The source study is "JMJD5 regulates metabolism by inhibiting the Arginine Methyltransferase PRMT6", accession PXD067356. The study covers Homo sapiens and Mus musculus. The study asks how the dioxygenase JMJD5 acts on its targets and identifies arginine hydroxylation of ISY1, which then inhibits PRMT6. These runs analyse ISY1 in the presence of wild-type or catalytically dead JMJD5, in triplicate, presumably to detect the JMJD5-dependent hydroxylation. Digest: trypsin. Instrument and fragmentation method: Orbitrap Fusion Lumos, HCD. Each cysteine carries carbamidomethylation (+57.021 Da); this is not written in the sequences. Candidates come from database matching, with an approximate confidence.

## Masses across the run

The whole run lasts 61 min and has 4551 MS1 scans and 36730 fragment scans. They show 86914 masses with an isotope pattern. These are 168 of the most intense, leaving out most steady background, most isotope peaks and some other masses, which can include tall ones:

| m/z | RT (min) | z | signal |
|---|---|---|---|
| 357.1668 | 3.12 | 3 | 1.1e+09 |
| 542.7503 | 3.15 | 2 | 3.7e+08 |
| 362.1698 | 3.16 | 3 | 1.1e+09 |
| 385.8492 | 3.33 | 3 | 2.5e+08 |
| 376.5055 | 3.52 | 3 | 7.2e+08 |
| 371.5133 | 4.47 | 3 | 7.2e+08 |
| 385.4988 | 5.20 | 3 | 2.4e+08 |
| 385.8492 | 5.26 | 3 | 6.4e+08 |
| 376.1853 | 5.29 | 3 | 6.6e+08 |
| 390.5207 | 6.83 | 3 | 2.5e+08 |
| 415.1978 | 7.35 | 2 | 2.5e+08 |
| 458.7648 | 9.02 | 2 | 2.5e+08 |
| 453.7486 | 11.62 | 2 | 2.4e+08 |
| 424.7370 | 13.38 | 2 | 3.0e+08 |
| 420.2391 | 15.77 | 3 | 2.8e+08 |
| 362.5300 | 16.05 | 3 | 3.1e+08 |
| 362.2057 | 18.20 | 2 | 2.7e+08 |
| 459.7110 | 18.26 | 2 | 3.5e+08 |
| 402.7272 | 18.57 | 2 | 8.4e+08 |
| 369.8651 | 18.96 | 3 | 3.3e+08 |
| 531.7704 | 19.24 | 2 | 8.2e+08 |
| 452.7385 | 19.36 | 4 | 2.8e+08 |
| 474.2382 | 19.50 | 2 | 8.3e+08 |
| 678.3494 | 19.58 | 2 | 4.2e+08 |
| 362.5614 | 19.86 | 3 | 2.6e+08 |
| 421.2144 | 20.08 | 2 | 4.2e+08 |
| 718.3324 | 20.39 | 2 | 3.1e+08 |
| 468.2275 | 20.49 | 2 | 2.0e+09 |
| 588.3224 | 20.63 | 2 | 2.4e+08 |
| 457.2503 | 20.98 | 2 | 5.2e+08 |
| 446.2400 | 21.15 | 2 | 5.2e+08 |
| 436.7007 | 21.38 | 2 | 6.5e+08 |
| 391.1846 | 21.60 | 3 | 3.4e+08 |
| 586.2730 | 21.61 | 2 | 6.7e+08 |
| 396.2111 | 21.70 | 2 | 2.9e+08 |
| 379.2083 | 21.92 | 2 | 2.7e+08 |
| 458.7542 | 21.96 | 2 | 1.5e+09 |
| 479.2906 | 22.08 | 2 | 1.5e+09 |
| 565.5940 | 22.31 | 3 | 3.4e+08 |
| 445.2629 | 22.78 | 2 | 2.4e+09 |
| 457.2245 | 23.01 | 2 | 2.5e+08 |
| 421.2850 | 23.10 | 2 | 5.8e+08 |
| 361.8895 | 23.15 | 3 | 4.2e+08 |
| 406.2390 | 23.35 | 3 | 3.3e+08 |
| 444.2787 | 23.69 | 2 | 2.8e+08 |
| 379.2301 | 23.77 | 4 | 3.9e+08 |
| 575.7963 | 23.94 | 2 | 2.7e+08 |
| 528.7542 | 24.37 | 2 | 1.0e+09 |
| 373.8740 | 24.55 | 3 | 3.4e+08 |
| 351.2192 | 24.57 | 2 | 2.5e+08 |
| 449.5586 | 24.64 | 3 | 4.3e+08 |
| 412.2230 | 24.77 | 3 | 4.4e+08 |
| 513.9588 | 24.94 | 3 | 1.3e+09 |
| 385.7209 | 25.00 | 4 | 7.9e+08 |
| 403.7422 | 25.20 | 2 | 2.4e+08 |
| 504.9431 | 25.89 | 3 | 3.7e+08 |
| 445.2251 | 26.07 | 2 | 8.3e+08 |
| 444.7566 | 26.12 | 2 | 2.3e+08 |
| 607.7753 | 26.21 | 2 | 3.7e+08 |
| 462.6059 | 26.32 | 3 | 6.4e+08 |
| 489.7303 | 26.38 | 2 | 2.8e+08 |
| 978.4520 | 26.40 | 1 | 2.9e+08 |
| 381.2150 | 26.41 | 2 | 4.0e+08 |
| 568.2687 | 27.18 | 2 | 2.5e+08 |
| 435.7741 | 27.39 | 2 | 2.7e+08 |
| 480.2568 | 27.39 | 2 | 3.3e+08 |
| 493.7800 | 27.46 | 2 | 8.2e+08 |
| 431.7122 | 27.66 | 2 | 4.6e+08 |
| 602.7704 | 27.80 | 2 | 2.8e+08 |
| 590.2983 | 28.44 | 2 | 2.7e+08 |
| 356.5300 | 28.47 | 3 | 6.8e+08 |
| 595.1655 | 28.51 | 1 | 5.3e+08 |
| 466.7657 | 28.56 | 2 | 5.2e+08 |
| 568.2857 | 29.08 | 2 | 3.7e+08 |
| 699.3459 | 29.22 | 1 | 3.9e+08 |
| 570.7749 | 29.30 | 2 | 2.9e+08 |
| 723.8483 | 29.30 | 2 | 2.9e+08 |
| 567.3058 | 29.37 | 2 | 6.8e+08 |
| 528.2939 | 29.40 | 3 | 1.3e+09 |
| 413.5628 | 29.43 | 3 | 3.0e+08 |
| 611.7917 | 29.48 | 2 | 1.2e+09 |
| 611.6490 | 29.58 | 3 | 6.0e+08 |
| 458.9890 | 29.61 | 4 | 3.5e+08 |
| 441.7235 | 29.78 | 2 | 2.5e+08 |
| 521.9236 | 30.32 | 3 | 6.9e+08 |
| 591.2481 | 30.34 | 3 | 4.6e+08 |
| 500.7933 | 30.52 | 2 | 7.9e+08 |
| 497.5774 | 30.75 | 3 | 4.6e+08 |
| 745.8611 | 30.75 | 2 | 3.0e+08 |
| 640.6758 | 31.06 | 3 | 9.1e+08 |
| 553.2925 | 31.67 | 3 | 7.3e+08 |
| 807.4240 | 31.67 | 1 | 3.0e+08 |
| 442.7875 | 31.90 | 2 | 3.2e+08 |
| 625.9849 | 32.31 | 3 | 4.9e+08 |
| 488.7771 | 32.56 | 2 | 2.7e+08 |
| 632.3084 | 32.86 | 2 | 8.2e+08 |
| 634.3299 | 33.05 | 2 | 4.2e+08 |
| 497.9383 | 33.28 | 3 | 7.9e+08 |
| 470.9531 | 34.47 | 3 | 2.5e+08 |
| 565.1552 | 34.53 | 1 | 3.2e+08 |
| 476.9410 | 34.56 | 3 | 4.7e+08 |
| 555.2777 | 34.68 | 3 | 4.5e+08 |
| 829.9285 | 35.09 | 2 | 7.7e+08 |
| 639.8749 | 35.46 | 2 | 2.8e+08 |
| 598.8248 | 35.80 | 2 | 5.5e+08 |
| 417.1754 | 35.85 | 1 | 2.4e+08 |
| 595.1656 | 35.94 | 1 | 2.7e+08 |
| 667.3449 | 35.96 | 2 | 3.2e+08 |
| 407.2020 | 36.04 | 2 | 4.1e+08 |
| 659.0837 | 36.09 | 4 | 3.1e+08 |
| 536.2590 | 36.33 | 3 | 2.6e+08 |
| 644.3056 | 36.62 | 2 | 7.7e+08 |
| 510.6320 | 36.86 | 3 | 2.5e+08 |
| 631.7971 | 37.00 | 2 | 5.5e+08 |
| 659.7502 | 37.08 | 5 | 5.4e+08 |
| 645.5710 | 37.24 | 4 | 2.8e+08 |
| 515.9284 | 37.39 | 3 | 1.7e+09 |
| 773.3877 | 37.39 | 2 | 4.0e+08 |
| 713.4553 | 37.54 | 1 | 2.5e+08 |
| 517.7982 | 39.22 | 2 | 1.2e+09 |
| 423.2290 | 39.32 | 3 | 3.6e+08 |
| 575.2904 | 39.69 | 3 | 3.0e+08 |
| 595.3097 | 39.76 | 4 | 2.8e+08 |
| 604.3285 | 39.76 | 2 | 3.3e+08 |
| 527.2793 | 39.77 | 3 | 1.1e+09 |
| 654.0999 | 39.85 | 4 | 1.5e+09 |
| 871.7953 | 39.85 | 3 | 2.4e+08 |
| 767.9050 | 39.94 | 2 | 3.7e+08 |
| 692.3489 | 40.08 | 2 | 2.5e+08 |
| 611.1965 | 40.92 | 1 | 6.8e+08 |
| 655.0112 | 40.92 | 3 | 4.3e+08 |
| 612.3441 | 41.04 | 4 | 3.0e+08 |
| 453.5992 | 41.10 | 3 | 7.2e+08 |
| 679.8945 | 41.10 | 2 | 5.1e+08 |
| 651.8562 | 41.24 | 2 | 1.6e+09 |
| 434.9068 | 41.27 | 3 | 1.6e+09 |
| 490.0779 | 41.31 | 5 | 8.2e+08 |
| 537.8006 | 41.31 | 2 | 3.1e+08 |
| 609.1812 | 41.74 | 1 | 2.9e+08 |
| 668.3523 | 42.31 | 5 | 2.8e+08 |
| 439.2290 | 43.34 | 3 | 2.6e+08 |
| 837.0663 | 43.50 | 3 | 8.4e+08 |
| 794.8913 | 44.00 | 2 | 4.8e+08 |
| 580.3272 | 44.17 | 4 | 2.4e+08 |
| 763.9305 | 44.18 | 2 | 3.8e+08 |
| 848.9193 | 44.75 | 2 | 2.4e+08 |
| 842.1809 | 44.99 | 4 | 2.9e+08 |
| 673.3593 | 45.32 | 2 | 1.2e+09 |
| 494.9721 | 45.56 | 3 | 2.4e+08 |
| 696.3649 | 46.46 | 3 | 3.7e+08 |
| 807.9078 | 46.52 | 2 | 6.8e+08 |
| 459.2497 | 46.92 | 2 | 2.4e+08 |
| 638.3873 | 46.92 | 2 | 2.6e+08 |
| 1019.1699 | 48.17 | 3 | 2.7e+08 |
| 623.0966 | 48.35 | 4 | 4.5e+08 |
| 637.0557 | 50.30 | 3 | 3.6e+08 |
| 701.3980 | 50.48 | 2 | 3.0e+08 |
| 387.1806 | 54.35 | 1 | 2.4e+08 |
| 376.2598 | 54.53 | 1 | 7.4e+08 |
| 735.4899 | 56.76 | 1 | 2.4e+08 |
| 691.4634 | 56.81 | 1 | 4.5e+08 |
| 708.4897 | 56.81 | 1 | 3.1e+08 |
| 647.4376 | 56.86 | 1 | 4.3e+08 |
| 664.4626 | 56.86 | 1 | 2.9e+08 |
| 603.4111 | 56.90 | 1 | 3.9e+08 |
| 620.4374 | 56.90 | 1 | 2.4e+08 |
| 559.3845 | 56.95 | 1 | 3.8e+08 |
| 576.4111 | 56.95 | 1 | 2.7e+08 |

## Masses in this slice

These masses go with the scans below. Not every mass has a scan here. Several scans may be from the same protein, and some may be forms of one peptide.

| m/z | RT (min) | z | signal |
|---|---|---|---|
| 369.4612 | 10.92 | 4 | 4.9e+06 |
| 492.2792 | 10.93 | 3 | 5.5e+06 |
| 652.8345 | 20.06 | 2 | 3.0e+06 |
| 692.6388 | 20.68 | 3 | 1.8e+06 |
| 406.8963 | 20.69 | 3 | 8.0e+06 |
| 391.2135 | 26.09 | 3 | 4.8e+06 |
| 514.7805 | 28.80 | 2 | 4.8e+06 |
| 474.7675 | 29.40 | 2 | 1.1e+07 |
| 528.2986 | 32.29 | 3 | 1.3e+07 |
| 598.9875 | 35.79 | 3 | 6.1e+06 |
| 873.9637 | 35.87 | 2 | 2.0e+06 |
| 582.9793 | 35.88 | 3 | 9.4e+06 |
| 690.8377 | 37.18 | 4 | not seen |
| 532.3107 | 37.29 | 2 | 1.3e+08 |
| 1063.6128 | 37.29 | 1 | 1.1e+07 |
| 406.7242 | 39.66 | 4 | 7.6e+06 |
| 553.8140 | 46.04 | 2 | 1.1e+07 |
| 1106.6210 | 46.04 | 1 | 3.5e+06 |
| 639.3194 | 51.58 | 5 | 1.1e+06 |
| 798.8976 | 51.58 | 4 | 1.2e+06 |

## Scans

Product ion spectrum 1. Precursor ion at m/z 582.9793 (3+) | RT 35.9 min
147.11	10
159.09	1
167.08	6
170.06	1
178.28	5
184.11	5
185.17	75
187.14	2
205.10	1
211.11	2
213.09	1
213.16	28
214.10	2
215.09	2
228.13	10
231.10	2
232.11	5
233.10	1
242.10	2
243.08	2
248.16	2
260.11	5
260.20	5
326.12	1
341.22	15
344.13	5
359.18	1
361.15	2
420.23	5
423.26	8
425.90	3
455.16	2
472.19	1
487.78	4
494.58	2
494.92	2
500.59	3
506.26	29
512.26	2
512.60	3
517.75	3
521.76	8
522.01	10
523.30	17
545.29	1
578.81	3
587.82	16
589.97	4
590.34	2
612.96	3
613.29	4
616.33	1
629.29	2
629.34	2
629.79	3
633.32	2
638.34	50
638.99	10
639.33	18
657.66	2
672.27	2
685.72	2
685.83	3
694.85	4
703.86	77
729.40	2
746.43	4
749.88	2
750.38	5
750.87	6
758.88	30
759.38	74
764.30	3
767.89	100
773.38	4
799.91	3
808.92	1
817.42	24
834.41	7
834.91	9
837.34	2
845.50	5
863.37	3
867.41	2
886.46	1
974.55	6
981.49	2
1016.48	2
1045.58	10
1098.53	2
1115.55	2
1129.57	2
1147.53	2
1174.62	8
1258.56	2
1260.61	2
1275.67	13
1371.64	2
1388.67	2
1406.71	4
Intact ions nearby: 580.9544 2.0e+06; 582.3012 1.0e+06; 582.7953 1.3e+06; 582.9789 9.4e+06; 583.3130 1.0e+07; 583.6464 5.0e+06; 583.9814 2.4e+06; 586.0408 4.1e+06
Proposed peptide: IVQMTEAEVRGLCIK
Confidence: high, 99%
Lower-ranked matches: none found
Source protein: Serine/threonine-protein phosphatase PP1-beta catalytic subunit (PPP1CB, P62140)
Fragment matches: {"y(1)": 147.11, "a(2)": 185.17, "internal MT-28": 205.10, "internal TE-18": 213.09, "b(2)": 213.16, "internal MT-18": 215.09, "internal VQ": 228.13, "internal TE": 231.10, "internal QM-28": 232.11, "internal MT": 233.10, "internal QM": 260.11, "y(2)": 260.20, "b(3)": 341.22, "internal VQM": 359.18, "internal QMT": 361.15, "y(3)": 420.23, "y(7)^2": 423.26, "y(8)^2": 487.78, "y(13)^3": 512.26, "y(13)^3 M+1": 512.60, "y(9)^2": 523.30, "y(14)^3": 545.29, "y(10)-18^2": 578.81, "y(10)^2": 587.82, "y(11)-18^2": 629.34, "y(11)^2": 638.34, "y(12)-18^2": 694.85, "y(12)^2": 703.86, "y(6)-17": 729.40, "y(6)": 746.43, "y(13)-18^2": 758.88, "y(13)-17^2": 759.38, "y(13)^2": 767.89, "b(7)": 773.38, "y(14)^2": 817.42, "y(7)": 845.50, "y(8)": 974.55, "y(9)": 1045.58, "y(10)": 1174.62, "y(11)": 1275.67, "y(12)": 1406.71}

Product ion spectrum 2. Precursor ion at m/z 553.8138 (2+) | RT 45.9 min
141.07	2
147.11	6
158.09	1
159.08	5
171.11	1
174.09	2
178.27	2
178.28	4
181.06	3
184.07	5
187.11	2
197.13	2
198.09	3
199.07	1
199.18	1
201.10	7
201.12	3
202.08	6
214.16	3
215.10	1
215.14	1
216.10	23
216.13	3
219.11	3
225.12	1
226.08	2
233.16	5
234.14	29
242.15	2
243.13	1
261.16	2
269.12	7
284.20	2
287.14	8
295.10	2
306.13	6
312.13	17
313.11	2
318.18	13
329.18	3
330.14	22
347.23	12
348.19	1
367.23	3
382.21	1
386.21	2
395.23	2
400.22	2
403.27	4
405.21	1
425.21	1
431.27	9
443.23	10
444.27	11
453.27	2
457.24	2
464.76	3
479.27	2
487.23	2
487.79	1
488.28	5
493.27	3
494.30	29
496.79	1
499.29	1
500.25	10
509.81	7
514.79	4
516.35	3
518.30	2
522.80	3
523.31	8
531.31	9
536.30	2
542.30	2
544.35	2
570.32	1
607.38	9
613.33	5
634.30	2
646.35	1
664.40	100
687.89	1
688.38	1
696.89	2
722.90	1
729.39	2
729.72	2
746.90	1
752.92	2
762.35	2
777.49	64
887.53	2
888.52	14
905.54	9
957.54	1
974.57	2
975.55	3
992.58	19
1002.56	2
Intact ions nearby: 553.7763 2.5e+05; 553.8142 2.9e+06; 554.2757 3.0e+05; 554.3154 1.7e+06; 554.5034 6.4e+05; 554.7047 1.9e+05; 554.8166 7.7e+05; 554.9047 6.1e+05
Proposed peptide: [+43.0058]-ASQLGIFISK
Confidence: fairly high, 85%
Lower-ranked matches: none found
Source protein: PDZ domain-containing protein 11 (PDZD11, Q5EBL8)
Fragment matches: {"y(1)": 147.11, "internal LG": 171.11, "a(2)": 174.09, "b(2)-18": 184.07, "internal SQ-18": 198.09, "internal IS": 201.12, "b(2)": 202.08, "internal QL-28": 214.16, "internal SQ": 216.10, "y(2)-18": 216.13, "internal IF-28": 233.16, "y(2)": 234.14, "internal QL": 242.15, "internal IF": 261.16, "internal LGI": 284.20, "b(3)-18": 312.13, "b(3)-17": 313.11, "internal GIF": 318.18, "internal SQL": 329.18, "b(3)": 330.14, "y(3)": 347.23, "internal FIS": 348.19, "internal SQLG": 386.21, "b(4)-18": 425.21, "internal LGIF": 431.27, "b(4)": 443.23, "y(8)-18^2": 444.27, "y(8)^2": 453.27, "y(9)-18^2": 487.79, "y(9)-17^2": 488.28, "y(4)": 494.30, "y(9)^2": 496.79, "b(5)": 500.25, "y(5)": 607.38, "b(6)": 613.33, "y(6)": 664.40, "y(7)": 777.49, "y(8)-18": 887.53, "y(8)-17": 888.52, "y(8)": 905.54, "y(9)-18": 974.57, "y(9)-17": 975.55, "y(9)": 992.58}

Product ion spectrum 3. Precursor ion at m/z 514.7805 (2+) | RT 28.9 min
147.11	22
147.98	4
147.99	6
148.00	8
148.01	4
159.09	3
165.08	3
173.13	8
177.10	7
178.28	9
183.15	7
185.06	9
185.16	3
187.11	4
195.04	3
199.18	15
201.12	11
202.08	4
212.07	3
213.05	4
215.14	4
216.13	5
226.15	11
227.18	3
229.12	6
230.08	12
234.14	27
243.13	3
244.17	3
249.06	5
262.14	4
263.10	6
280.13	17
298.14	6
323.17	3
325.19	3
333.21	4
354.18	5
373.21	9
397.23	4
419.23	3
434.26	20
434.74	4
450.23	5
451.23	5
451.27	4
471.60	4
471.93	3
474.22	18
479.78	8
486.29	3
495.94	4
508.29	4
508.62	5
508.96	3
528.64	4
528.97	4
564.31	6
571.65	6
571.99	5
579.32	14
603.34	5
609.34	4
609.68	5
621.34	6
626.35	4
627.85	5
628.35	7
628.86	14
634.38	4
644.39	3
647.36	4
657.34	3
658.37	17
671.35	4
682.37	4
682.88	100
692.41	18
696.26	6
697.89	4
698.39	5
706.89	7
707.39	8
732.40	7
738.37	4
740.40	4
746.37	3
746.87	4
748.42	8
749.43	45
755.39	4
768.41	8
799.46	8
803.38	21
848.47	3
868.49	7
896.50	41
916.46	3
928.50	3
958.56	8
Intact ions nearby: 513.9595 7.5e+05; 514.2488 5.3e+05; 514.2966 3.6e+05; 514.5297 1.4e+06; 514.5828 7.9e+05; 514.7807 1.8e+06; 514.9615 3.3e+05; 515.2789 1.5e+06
Proposed peptide: KPPGAQLGFN
Confidence: high, 98%
Lower-ranked matches: none found
Source protein: PDZ domain-containing protein 11 (PDZD11, Q5EBL8)
Fragment matches: {"b(2)": 226.15, "y(2)-17": 263.10, "y(2)": 280.13, "internal PPGA": 323.17, "internal PGAQ": 354.18, "y(4)": 450.23, "internal PPGAQ": 451.23, "b(5)": 451.27, "internal PPGAQL": 564.31, "b(6)": 579.32, "b(7)": 692.41, "b(8)": 749.43, "b(9)": 896.50}

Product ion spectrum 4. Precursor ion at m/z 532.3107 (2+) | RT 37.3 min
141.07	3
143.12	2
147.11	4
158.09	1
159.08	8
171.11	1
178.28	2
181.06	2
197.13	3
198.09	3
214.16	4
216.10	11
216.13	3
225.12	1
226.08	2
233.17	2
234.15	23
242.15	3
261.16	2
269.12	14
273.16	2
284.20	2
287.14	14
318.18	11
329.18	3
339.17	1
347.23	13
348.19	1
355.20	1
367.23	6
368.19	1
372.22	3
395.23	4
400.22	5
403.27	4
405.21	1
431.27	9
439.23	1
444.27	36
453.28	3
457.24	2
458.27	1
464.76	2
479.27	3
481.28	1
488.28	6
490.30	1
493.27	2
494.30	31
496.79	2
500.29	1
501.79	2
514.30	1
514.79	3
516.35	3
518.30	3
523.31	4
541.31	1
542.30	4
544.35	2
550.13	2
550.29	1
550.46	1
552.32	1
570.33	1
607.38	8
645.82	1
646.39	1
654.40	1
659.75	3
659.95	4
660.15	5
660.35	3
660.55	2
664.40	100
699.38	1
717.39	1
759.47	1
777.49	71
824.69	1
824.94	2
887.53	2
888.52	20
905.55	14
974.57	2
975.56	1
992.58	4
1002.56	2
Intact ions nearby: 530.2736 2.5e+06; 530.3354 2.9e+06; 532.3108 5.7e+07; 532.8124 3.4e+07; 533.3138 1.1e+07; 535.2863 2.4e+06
Relative to scan 2, this peptide measures about 43.01 Da lighter. Recurring here: that scan's y(4), y(5), y(6), y(7), y(8), y(8)^2, y(9) and y(9)^2. Shifted by that mass: scan 2's b(2) to 159.08, b(3) to 287.14, b(4) to 400.22, b(5) to 457.24, b(6) to 570.33.
Proposed peptide: ASQLGIFISK
Confidence: high, 99%
Lower-ranked matches: none found
Source protein: PDZ domain-containing protein 11 (PDZD11, Q5EBL8)
Fragment matches: {"b(2)-18": 141.07, "internal LG-28": 143.12, "y(1)": 147.11, "b(2)": 159.08, "internal LG": 171.11, "internal SQ-18": 198.09, "internal QL-28": 214.16, "internal SQ": 216.10, "y(2)-18": 216.13, "internal IF-28": 233.17, "y(2)": 234.15, "internal QL": 242.15, "internal IF": 261.16, "b(3)-18": 269.12, "internal LGI": 284.20, "b(3)": 287.14, "internal GIF": 318.18, "internal SQL": 329.18, "y(3)": 347.23, "internal FIS": 348.19, "a(4)": 372.22, "b(4)": 400.22, "internal LGIF": 431.27, "b(5)-18": 439.23, "y(8)-18^2": 444.27, "y(8)^2": 453.28, "b(5)": 457.24, "y(9)-17^2": 488.28, "y(4)": 494.30, "y(9)^2": 496.79, "precursor-18^2": 523.31, "b(6)-18": 552.32, "b(6)": 570.33, "y(5)": 607.38, "y(6)-18": 646.39, "y(6)": 664.40, "b(7)-18": 699.38, "b(7)": 717.39, "y(7)-18": 759.47, "y(7)": 777.49, "y(8)-18": 887.53, "y(8)-17": 888.52, "y(8)": 905.55, "y(9)-18": 974.57, "y(9)-17": 975.56, "y(9)": 992.58}

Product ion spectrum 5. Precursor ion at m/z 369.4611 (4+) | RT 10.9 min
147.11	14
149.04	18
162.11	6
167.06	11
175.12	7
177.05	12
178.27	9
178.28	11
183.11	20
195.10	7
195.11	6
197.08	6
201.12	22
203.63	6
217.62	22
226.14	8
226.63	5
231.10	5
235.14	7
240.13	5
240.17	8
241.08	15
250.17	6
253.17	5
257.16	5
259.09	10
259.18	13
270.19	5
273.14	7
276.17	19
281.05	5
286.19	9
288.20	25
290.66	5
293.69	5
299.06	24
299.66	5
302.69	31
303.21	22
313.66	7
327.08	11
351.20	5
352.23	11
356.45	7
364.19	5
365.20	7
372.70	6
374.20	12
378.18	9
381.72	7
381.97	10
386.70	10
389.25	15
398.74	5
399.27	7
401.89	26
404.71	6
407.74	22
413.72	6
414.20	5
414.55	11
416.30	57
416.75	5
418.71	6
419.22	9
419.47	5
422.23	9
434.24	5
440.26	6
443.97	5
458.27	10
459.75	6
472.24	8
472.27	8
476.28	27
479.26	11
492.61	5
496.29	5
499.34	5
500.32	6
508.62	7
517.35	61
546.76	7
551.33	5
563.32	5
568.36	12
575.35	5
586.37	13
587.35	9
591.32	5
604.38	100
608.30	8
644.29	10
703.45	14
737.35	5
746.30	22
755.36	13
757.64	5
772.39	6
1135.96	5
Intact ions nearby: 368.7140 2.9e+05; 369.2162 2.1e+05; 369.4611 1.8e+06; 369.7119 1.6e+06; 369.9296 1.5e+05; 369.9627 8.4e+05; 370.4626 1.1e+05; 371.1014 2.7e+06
Proposed peptide: KKQEEEVSTLRK
Confidence: high, 99%
Lower-ranked matches: none found
Source protein: Max-like protein X (MLX, Q9UH92)
Fragment matches: {"y(1)": 147.11, "internal EE-28": 231.10, "b(2)-17": 240.17, "internal EE-18": 241.08, "y(4)-18^2": 250.17, "internal KQ": 257.16, "internal EE": 259.09, "y(4)^2": 259.18, "internal LR": 270.19, "y(2)-17": 286.19, "y(5)-18^2": 293.69, "y(5)^2": 302.69, "y(2)": 303.21, "b(5)-17^2": 313.66, "y(6)^2": 352.23, "precursor-17^4": 365.20, "b(6)-17^2": 378.18, "b(6)^2": 386.70, "y(3)-17": 399.27, "y(7)-18^2": 407.74, "y(3)": 416.30, "y(7)^2": 416.75, "internal STLR": 458.27, "y(8)-18^2": 472.27, "b(4)-18": 496.29, "y(4)-18": 499.34, "y(4)-17": 500.32, "y(4)": 517.35, "y(5)-18": 586.37, "y(5)-17": 587.35, "y(5)": 604.38, "y(6)": 703.45, "b(6)-17": 755.36, "b(6)": 772.39}

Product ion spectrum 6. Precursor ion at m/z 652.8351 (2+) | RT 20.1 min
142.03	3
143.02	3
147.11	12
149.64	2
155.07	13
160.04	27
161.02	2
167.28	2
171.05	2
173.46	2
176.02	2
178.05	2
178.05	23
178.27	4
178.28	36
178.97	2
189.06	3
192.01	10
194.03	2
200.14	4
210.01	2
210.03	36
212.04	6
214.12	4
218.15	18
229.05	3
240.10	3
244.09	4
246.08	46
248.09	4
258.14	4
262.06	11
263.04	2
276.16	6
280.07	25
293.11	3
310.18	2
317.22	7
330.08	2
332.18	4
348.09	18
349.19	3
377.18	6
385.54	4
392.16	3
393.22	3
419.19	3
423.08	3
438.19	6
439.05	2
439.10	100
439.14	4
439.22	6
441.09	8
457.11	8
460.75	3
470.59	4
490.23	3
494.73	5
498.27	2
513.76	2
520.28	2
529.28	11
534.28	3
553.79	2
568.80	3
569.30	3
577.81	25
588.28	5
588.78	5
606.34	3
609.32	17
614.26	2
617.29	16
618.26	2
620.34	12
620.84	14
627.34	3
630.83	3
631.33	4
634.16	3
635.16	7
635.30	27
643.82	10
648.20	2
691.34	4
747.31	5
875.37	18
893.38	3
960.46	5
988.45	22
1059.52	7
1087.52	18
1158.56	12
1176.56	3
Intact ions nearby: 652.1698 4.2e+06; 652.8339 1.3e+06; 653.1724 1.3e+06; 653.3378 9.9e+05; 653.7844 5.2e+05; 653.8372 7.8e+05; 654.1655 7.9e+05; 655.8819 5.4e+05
Proposed peptide: ERTCAEQIVAK
Confidence: fairly high, 95%
Lower-ranked matches: none found
Source protein: Rho guanine nucleotide exchange factor 12 (ARHGEF12, Q9NZN5)
Fragment matches: {"y(1)": 147.11, "y(2)-18": 200.14, "y(2)": 218.15, "y(3)": 317.22, "b(7)^2": 438.19, "b(8)^2": 494.73, "b(5)": 618.26, "b(6)": 747.31, "b(7)": 875.37, "a(8)": 960.46, "b(8)": 988.45, "a(9)": 1059.52, "b(9)": 1087.52, "b(10)": 1158.56}

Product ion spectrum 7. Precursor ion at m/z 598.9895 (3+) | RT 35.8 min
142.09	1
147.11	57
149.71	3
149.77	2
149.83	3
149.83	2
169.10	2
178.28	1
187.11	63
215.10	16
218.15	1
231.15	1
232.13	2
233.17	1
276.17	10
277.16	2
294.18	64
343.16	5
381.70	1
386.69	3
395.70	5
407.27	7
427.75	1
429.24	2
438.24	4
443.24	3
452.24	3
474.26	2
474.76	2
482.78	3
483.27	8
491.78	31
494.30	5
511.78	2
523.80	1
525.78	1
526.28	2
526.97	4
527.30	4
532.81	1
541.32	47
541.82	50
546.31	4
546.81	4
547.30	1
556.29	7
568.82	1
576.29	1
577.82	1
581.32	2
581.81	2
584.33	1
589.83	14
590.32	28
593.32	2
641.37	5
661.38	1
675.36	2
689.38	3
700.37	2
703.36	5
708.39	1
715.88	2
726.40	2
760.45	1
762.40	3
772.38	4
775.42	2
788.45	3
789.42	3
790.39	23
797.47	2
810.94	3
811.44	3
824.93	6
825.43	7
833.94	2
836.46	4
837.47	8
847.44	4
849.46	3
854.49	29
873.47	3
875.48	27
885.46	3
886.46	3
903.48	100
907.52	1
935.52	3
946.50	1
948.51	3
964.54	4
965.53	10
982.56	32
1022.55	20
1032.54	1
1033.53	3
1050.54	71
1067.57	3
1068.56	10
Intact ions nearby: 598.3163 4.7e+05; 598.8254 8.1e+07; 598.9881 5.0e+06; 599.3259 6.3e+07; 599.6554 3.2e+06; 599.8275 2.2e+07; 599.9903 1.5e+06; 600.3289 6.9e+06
Proposed peptide: SEVRDLFVAERQFAK
Confidence: fairly high, 90%
Lower-ranked matches: none found
Source protein: Rho guanine nucleotide exchange factor 12 (ARHGEF12, Q9NZN5)
Fragment matches: {"y(1)": 147.11, "y(2)": 218.15, "y(13)^3": 526.97, "y(13)^3 M+1": 527.30, "precursor-17^3": 593.32, "b(6)": 700.37, "b(12)^2": 715.88, "b(13)^2": 789.42, "b(14)^2": 824.93, "b(14)^2 M+1": 825.43, "b(7)": 847.44, "y(7)": 849.46, "b(8)": 946.50}

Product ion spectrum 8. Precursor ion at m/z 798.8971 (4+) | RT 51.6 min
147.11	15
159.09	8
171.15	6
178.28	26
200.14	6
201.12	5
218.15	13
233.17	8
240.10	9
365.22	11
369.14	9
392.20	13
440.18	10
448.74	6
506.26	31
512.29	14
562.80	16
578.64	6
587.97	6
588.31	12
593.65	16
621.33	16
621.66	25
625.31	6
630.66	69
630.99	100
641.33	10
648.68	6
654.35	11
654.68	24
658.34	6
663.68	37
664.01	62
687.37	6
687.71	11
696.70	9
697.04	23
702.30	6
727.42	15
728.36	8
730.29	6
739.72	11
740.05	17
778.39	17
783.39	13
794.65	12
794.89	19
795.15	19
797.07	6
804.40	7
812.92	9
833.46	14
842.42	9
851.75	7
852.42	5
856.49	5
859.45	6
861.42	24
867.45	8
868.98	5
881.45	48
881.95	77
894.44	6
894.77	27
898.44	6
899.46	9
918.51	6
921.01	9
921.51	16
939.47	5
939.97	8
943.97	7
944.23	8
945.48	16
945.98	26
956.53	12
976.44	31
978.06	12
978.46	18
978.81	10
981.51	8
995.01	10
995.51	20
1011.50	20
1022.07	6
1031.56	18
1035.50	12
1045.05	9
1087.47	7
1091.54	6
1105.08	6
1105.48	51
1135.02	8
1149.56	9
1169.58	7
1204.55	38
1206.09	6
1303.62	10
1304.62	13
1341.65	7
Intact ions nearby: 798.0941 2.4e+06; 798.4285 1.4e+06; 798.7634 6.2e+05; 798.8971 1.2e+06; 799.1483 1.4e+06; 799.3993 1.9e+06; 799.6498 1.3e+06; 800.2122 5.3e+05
Proposed peptide: FLNRHDLDLICRAHQVVEDGYEFFAK
Confidence: high, 99%
Lower-ranked matches: none found
Source protein: Serine/threonine-protein phosphatase PP1-beta catalytic subunit (PPP1CB, P62140)
Fragment matches: {"y(1)": 147.11, "y(2)-18": 200.14, "y(2)-17": 201.12, "y(2)": 218.15, "a(2)": 233.17, "y(3)": 365.22, "b(6)^2": 392.20, "internal YEF": 440.18, "b(7)^2": 448.74, "b(8)^2": 506.26, "y(4)": 512.29, "b(9)^2": 562.80, "b(14)^3": 587.97, "b(14)^3 M+1": 588.31, "b(15)^3": 630.66, "b(15)^3 M+1": 630.99, "y(5)": 641.33, "b(16)^3": 663.68, "b(16)^3 M+1": 664.01, "b(17)^3": 696.70, "b(17)^3 M+1": 697.04, "b(18)^3": 739.72, "b(18)^3 M+1": 740.05, "b(6)": 783.39, "precursor-17^4": 794.65, "precursor-17^4 M+1": 794.89, "precursor-17^4 M+2": 795.15, "b(20)^3": 797.07, "y(6)": 804.40, "b(13)^2": 812.92, "y(7)": 861.42, "b(14)^2": 881.45, "b(14)^2 M+1": 881.95, "b(22)^3": 894.44, "y(15)^2": 898.44, "b(15)^2": 945.48, "b(15)^2 M+1": 945.98, "y(8)": 976.44, "y(16)^2": 978.46, "b(16)^2": 995.01, "b(16)^2 M+1": 995.51, "b(8)": 1011.50, "y(9)-18": 1087.47, "y(18)^2": 1091.54, "y(9)": 1105.48, "y(10)": 1204.55, "y(11)": 1303.62, "y(11) M+1": 1304.62}

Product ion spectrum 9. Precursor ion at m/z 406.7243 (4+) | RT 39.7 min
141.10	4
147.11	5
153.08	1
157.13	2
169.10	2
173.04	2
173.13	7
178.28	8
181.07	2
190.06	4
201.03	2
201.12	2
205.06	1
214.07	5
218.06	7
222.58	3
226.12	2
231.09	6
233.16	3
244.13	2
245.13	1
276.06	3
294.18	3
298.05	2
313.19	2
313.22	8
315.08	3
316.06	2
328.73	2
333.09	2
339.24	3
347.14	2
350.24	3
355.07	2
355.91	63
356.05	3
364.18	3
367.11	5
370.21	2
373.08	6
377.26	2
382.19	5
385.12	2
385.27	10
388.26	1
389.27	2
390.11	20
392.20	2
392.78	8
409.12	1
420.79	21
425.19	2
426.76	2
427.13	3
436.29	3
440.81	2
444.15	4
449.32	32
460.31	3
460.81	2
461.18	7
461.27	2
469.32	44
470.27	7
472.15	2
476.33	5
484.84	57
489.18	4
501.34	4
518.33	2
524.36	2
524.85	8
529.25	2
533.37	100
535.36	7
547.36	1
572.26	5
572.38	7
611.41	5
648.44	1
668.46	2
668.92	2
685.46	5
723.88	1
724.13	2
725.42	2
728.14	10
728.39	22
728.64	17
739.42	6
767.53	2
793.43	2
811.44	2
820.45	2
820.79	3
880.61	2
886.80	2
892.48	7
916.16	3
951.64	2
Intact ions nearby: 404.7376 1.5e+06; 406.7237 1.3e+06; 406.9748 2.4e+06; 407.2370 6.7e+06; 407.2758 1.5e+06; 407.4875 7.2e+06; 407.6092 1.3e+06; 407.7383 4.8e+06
Proposed peptide: none found

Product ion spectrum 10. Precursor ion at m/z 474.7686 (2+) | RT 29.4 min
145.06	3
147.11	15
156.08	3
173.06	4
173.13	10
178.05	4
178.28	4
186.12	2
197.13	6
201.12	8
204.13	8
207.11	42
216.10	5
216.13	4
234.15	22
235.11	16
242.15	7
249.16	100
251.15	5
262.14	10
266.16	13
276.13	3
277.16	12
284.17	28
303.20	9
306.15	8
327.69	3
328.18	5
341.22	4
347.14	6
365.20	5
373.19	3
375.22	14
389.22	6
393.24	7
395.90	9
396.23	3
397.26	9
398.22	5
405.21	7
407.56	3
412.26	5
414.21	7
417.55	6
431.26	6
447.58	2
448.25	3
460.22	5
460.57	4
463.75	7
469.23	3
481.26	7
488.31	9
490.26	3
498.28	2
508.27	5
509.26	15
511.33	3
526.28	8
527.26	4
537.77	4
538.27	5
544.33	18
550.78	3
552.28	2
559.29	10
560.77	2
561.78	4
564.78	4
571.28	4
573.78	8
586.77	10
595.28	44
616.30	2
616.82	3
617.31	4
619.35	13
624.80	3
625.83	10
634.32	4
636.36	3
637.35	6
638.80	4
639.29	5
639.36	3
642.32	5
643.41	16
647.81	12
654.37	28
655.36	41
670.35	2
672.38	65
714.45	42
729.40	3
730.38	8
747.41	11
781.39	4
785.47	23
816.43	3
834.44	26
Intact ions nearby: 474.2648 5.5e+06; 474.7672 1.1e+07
Proposed peptide: YIQFLHK
Confidence: high, 99%
Lower-ranked matches: none found
Source protein: Max-like protein X (MLX, Q9UH92)
Fragment matches: {"y(1)": 147.11, "a(2)": 249.16, "y(2)-18": 266.16, "b(2)": 277.16, "y(2)": 284.17, "y(5)-17^2": 328.18, "internal IQF": 389.22, "y(6)^2": 393.24, "y(3)": 397.26, "internal FLH": 398.22, "b(3)": 405.21, "internal QFLH": 526.28, "y(4)": 544.33, "b(4)": 552.28, "y(5)-17": 655.36, "y(5)": 672.38, "y(6)": 785.47}

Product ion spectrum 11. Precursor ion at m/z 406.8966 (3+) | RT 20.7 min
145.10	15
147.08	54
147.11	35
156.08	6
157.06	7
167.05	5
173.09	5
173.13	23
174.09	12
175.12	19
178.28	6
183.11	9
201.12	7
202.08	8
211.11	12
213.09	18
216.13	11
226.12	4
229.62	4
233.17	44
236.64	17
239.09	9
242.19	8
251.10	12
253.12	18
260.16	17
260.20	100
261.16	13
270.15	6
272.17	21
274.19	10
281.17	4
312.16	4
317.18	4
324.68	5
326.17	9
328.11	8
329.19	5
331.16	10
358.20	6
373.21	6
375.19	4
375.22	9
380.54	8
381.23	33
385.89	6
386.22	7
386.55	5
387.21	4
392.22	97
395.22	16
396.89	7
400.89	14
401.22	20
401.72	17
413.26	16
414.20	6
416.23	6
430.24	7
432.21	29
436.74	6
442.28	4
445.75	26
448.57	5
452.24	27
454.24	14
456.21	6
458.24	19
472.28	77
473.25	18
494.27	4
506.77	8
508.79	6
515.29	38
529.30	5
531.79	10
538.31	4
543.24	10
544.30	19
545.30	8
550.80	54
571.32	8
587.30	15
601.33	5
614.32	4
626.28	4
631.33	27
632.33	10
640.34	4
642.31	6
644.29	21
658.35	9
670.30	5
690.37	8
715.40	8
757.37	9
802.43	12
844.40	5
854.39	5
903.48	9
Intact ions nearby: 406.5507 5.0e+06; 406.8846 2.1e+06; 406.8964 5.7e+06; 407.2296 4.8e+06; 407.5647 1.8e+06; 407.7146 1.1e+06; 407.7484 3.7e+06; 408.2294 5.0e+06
Proposed peptide: TAREISMRVR
Confidence: high, 99%
Lower-ranked matches: none found
Source protein: PDZ domain-containing protein 11 (PDZD11, Q5EBL8)
Fragment matches: {"a(2)": 145.10, "b(2)": 173.09, "y(1)": 175.12, "b(4)^2": 229.62, "y(2)": 274.19, "y(4)^2": 281.17, "y(5)^2": 324.68, "b(3)": 329.19, "y(9)^3": 373.21, "y(6)^2": 381.23, "internal MRV": 387.21, "precursor-18^3": 400.89, "precursor-17^3": 401.22, "y(3)-17": 413.26, "a(4)": 430.24, "y(7)-18^2": 436.74, "y(7)^2": 445.75, "b(4)": 458.24, "b(8)^2": 473.25, "y(8)-17^2": 515.29, "y(4)-17": 544.30, "y(9)-17^2": 550.80, "b(5)": 571.32, "y(5)-17": 631.33, "b(6)-18": 640.34, "b(6)": 658.35}

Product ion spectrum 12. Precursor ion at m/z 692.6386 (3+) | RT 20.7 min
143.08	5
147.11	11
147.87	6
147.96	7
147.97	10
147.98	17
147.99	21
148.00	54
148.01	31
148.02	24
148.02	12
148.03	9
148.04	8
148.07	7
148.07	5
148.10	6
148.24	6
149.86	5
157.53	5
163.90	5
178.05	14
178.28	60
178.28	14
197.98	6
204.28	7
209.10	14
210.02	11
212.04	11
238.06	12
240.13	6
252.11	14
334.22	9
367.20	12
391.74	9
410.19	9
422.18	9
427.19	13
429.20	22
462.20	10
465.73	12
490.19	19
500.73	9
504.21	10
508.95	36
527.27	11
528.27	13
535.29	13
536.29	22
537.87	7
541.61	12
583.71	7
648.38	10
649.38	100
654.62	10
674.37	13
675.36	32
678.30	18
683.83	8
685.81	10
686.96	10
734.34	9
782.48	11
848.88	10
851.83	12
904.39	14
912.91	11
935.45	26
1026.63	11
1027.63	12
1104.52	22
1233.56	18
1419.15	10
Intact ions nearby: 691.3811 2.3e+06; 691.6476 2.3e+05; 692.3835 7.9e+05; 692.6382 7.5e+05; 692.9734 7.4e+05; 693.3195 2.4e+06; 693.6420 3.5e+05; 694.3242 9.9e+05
Proposed peptide: [+43.0058]-AHQDNPHEGEDQVSDQVK
Confidence: medium, 70%
Lower-ranked matches: none found
Source protein: Max-like protein X (MLX, Q9UH92), if the peptide is right
Fragment matches: {"y(1)": 147.11, "b(2)": 252.11, "b(7)^2": 422.18, "y(17)^3": 654.62, "y(6)": 675.36, "y(12)^2": 685.81, "precursor-17^3": 686.96, "y(13)^2": 734.34, "y(15)^2": 848.88, "b(15)^2": 851.83, "y(16)-17^2": 904.39, "y(16)^2": 912.91, "y(10)": 1104.52, "y(11)": 1233.56}

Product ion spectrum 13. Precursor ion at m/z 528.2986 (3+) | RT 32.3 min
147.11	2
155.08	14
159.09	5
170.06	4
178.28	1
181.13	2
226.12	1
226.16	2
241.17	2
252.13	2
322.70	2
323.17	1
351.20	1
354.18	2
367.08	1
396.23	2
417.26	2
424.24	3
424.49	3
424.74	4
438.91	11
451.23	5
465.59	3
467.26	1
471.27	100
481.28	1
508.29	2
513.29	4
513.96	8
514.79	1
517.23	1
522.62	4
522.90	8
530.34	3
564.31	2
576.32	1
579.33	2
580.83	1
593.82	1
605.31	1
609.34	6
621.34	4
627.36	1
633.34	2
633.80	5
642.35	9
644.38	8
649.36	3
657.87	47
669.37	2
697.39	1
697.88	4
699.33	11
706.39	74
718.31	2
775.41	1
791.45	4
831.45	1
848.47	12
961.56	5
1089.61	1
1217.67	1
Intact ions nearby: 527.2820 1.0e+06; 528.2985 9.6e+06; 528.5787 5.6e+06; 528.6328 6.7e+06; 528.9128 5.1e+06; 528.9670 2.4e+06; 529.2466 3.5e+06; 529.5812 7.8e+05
Proposed peptide: [+43.0058]-KPPGAQLGFNIRGGK
Confidence: fairly high, 90%
Lower-ranked matches: none found
Source protein: PDZ domain-containing protein 11 (PDZD11, Q5EBL8)
Fragment matches: {"y(1)": 147.11, "internal PG": 155.08, "internal PGA": 226.12, "a(2)": 241.17, "b(2)-17": 252.13, "y(6)^2": 322.70, "internal PPGA": 323.17, "internal PGAQ": 354.18, "y(7)^2": 396.23, "y(4)": 417.26, "y(8)^2": 424.74, "y(13)^3": 438.91, "internal PPGAQ": 451.23, "internal PGAQL": 467.26, "y(14)^3": 471.27, "y(9)^2": 481.28, "precursor-17^3": 522.62, "y(5)": 530.34, "internal PPGAQL": 564.31, "y(11)^2": 580.83, "b(6)-17": 605.31, "y(12)^2": 609.34, "y(6)-17": 627.36, "y(6)": 644.38, "y(13)-17^2": 649.36, "y(13)^2": 657.87, "y(14)-17^2": 697.88, "y(14)^2": 706.39, "b(8)-17": 775.41, "y(7)": 791.45, "y(8)-17": 831.45, "y(8)": 848.47, "y(9)": 961.56, "y(10)": 1089.61, "y(12)": 1217.67}

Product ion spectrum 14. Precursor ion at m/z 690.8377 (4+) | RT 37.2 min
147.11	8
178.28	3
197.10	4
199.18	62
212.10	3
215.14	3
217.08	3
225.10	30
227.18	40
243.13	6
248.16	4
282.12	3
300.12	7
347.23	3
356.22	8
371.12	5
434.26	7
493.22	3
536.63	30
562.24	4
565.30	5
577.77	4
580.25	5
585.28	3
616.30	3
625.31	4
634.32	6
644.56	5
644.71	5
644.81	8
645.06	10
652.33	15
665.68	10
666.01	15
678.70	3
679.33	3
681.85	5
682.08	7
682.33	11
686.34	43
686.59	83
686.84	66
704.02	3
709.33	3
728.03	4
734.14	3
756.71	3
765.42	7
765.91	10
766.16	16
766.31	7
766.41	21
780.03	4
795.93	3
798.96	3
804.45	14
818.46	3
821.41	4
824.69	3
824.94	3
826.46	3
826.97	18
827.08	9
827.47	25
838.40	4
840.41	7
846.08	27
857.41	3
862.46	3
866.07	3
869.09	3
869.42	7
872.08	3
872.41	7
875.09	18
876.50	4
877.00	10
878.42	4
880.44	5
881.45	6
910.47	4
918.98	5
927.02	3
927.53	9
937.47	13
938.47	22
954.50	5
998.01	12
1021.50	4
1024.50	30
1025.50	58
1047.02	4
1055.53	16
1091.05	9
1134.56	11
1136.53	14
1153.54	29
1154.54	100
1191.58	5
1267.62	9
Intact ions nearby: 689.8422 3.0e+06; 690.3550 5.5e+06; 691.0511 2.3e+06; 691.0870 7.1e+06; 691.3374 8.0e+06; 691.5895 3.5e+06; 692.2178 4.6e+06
Proposed peptide: HSGPNSADSANDGFVRLRGLPFGCTK
Confidence: high, 99%
Lower-ranked matches: none found
Source protein: Heterogeneous nuclear ribonucleoprotein F (HNRNPF, P52597)
Fragment matches: {"y(1)": 147.11, "a(2)": 197.10, "b(2)": 225.10, "y(2)": 248.16, "b(3)": 282.12, "b(5)": 493.22, "y(14)^3": 536.63, "b(6)-18": 562.24, "b(6)": 580.25, "y(18)^3": 665.68, "y(18)^3 M+1": 666.01, "precursor-18^4": 686.34, "precursor-17^4": 686.59, "precursor-17^4 M+1": 686.84, "y(19)^3": 704.02, "y(6)": 709.33, "y(21)^3": 756.71, "b(8)": 766.31, "y(14)-17^2": 795.93, "y(14)^2": 804.45, "y(23)^3": 827.08, "b(24)^3": 838.40, "y(24)^3": 846.08, "b(25)^3": 872.08, "b(25)^3 M+1": 872.41, "y(25)^3": 875.09, "y(16)-17^2": 910.47, "y(16)^2": 918.98, "y(17)^2": 954.50, "y(18)^2": 998.01, "y(19)-17^2": 1047.02, "y(19)^2": 1055.53, "y(20)^2": 1091.05, "y(21)^2": 1134.56, "y(22)^2": 1191.58}
Probably co-isolated: LLESGDLSMSSIK [z=2] - b(2) 227.18, y(3) 347.23, b(3) 356.22, y(4) 434.26, y(5) 565.30, y(6) 652.33, y(7) 765.42, y(8) 880.44, y(9) 937.47, y(10) 1024.50, y(11) 1153.54

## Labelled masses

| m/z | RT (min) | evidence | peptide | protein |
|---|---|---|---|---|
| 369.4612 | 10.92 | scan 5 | KKQEEEVSTLRK | MLX |
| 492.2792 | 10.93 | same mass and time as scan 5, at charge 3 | KKQEEEVSTLRK | MLX |
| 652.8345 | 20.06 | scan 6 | ERTCAEQIVAK | ARHGEF12 |
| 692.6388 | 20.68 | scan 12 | [+43.0058]-AHQDNPHEGEDQVSDQVK (uncertain) | MLX, if the peptide is right |
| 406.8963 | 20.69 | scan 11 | TAREISMRVR | PDZD11 |
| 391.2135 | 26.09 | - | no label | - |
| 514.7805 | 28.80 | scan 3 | KPPGAQLGFN | PDZD11 |
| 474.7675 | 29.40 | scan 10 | YIQFLHK | MLX |
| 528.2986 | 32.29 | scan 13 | [+43.0058]-KPPGAQLGFNIRGGK | PDZD11 |
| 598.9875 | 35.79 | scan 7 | SEVRDLFVAERQFAK | ARHGEF12 |
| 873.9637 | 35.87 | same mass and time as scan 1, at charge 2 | IVQMTEAEVRGLCIK | PPP1CB |
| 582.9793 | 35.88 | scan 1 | IVQMTEAEVRGLCIK | PPP1CB |
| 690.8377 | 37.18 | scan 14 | HSGPNSADSANDGFVRLRGLPFGCTK | HNRNPF |
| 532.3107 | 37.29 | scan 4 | ASQLGIFISK | PDZD11 |
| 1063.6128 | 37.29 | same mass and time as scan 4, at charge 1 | ASQLGIFISK | PDZD11 |
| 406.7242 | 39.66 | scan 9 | no label | - |
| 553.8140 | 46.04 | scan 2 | [+43.0058]-ASQLGIFISK | PDZD11 |
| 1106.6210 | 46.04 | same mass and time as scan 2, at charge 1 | [+43.0058]-ASQLGIFISK | PDZD11 |
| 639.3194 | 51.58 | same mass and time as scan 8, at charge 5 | FLNRHDLDLICRAHQVVEDGYEFFAK | PPP1CB |
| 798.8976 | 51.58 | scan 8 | FLNRHDLDLICRAHQVVEDGYEFFAK | PPP1CB |

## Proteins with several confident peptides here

- Scans 1 and 8: 2 peptides of Serine/threonine-protein phosphatase PP1-beta catalytic subunit (PPP1CB, P62140). These scans cover residues 26-40 and 234-259 of its 327 residues.
- Scans 2, 3, 4, 11 and 13: 4 peptides of PDZ domain-containing protein 11 (PDZD11, Q5EBL8). These scans cover residues 52-76 and 116-125 of its 140 residues.
- Scans 5 and 10: 2 peptides of Max-like protein X (MLX, Q9UH92). These scans cover residues 183-189 and 192-203 of its 298 residues. Scan 12 may belong here too.
- Scans 6 and 7: 2 peptides of Rho guanine nucleotide exchange factor 12 (ARHGEF12, Q9NZN5). These scans cover residues 515-525 and 1203-1217 of its 1544 residues.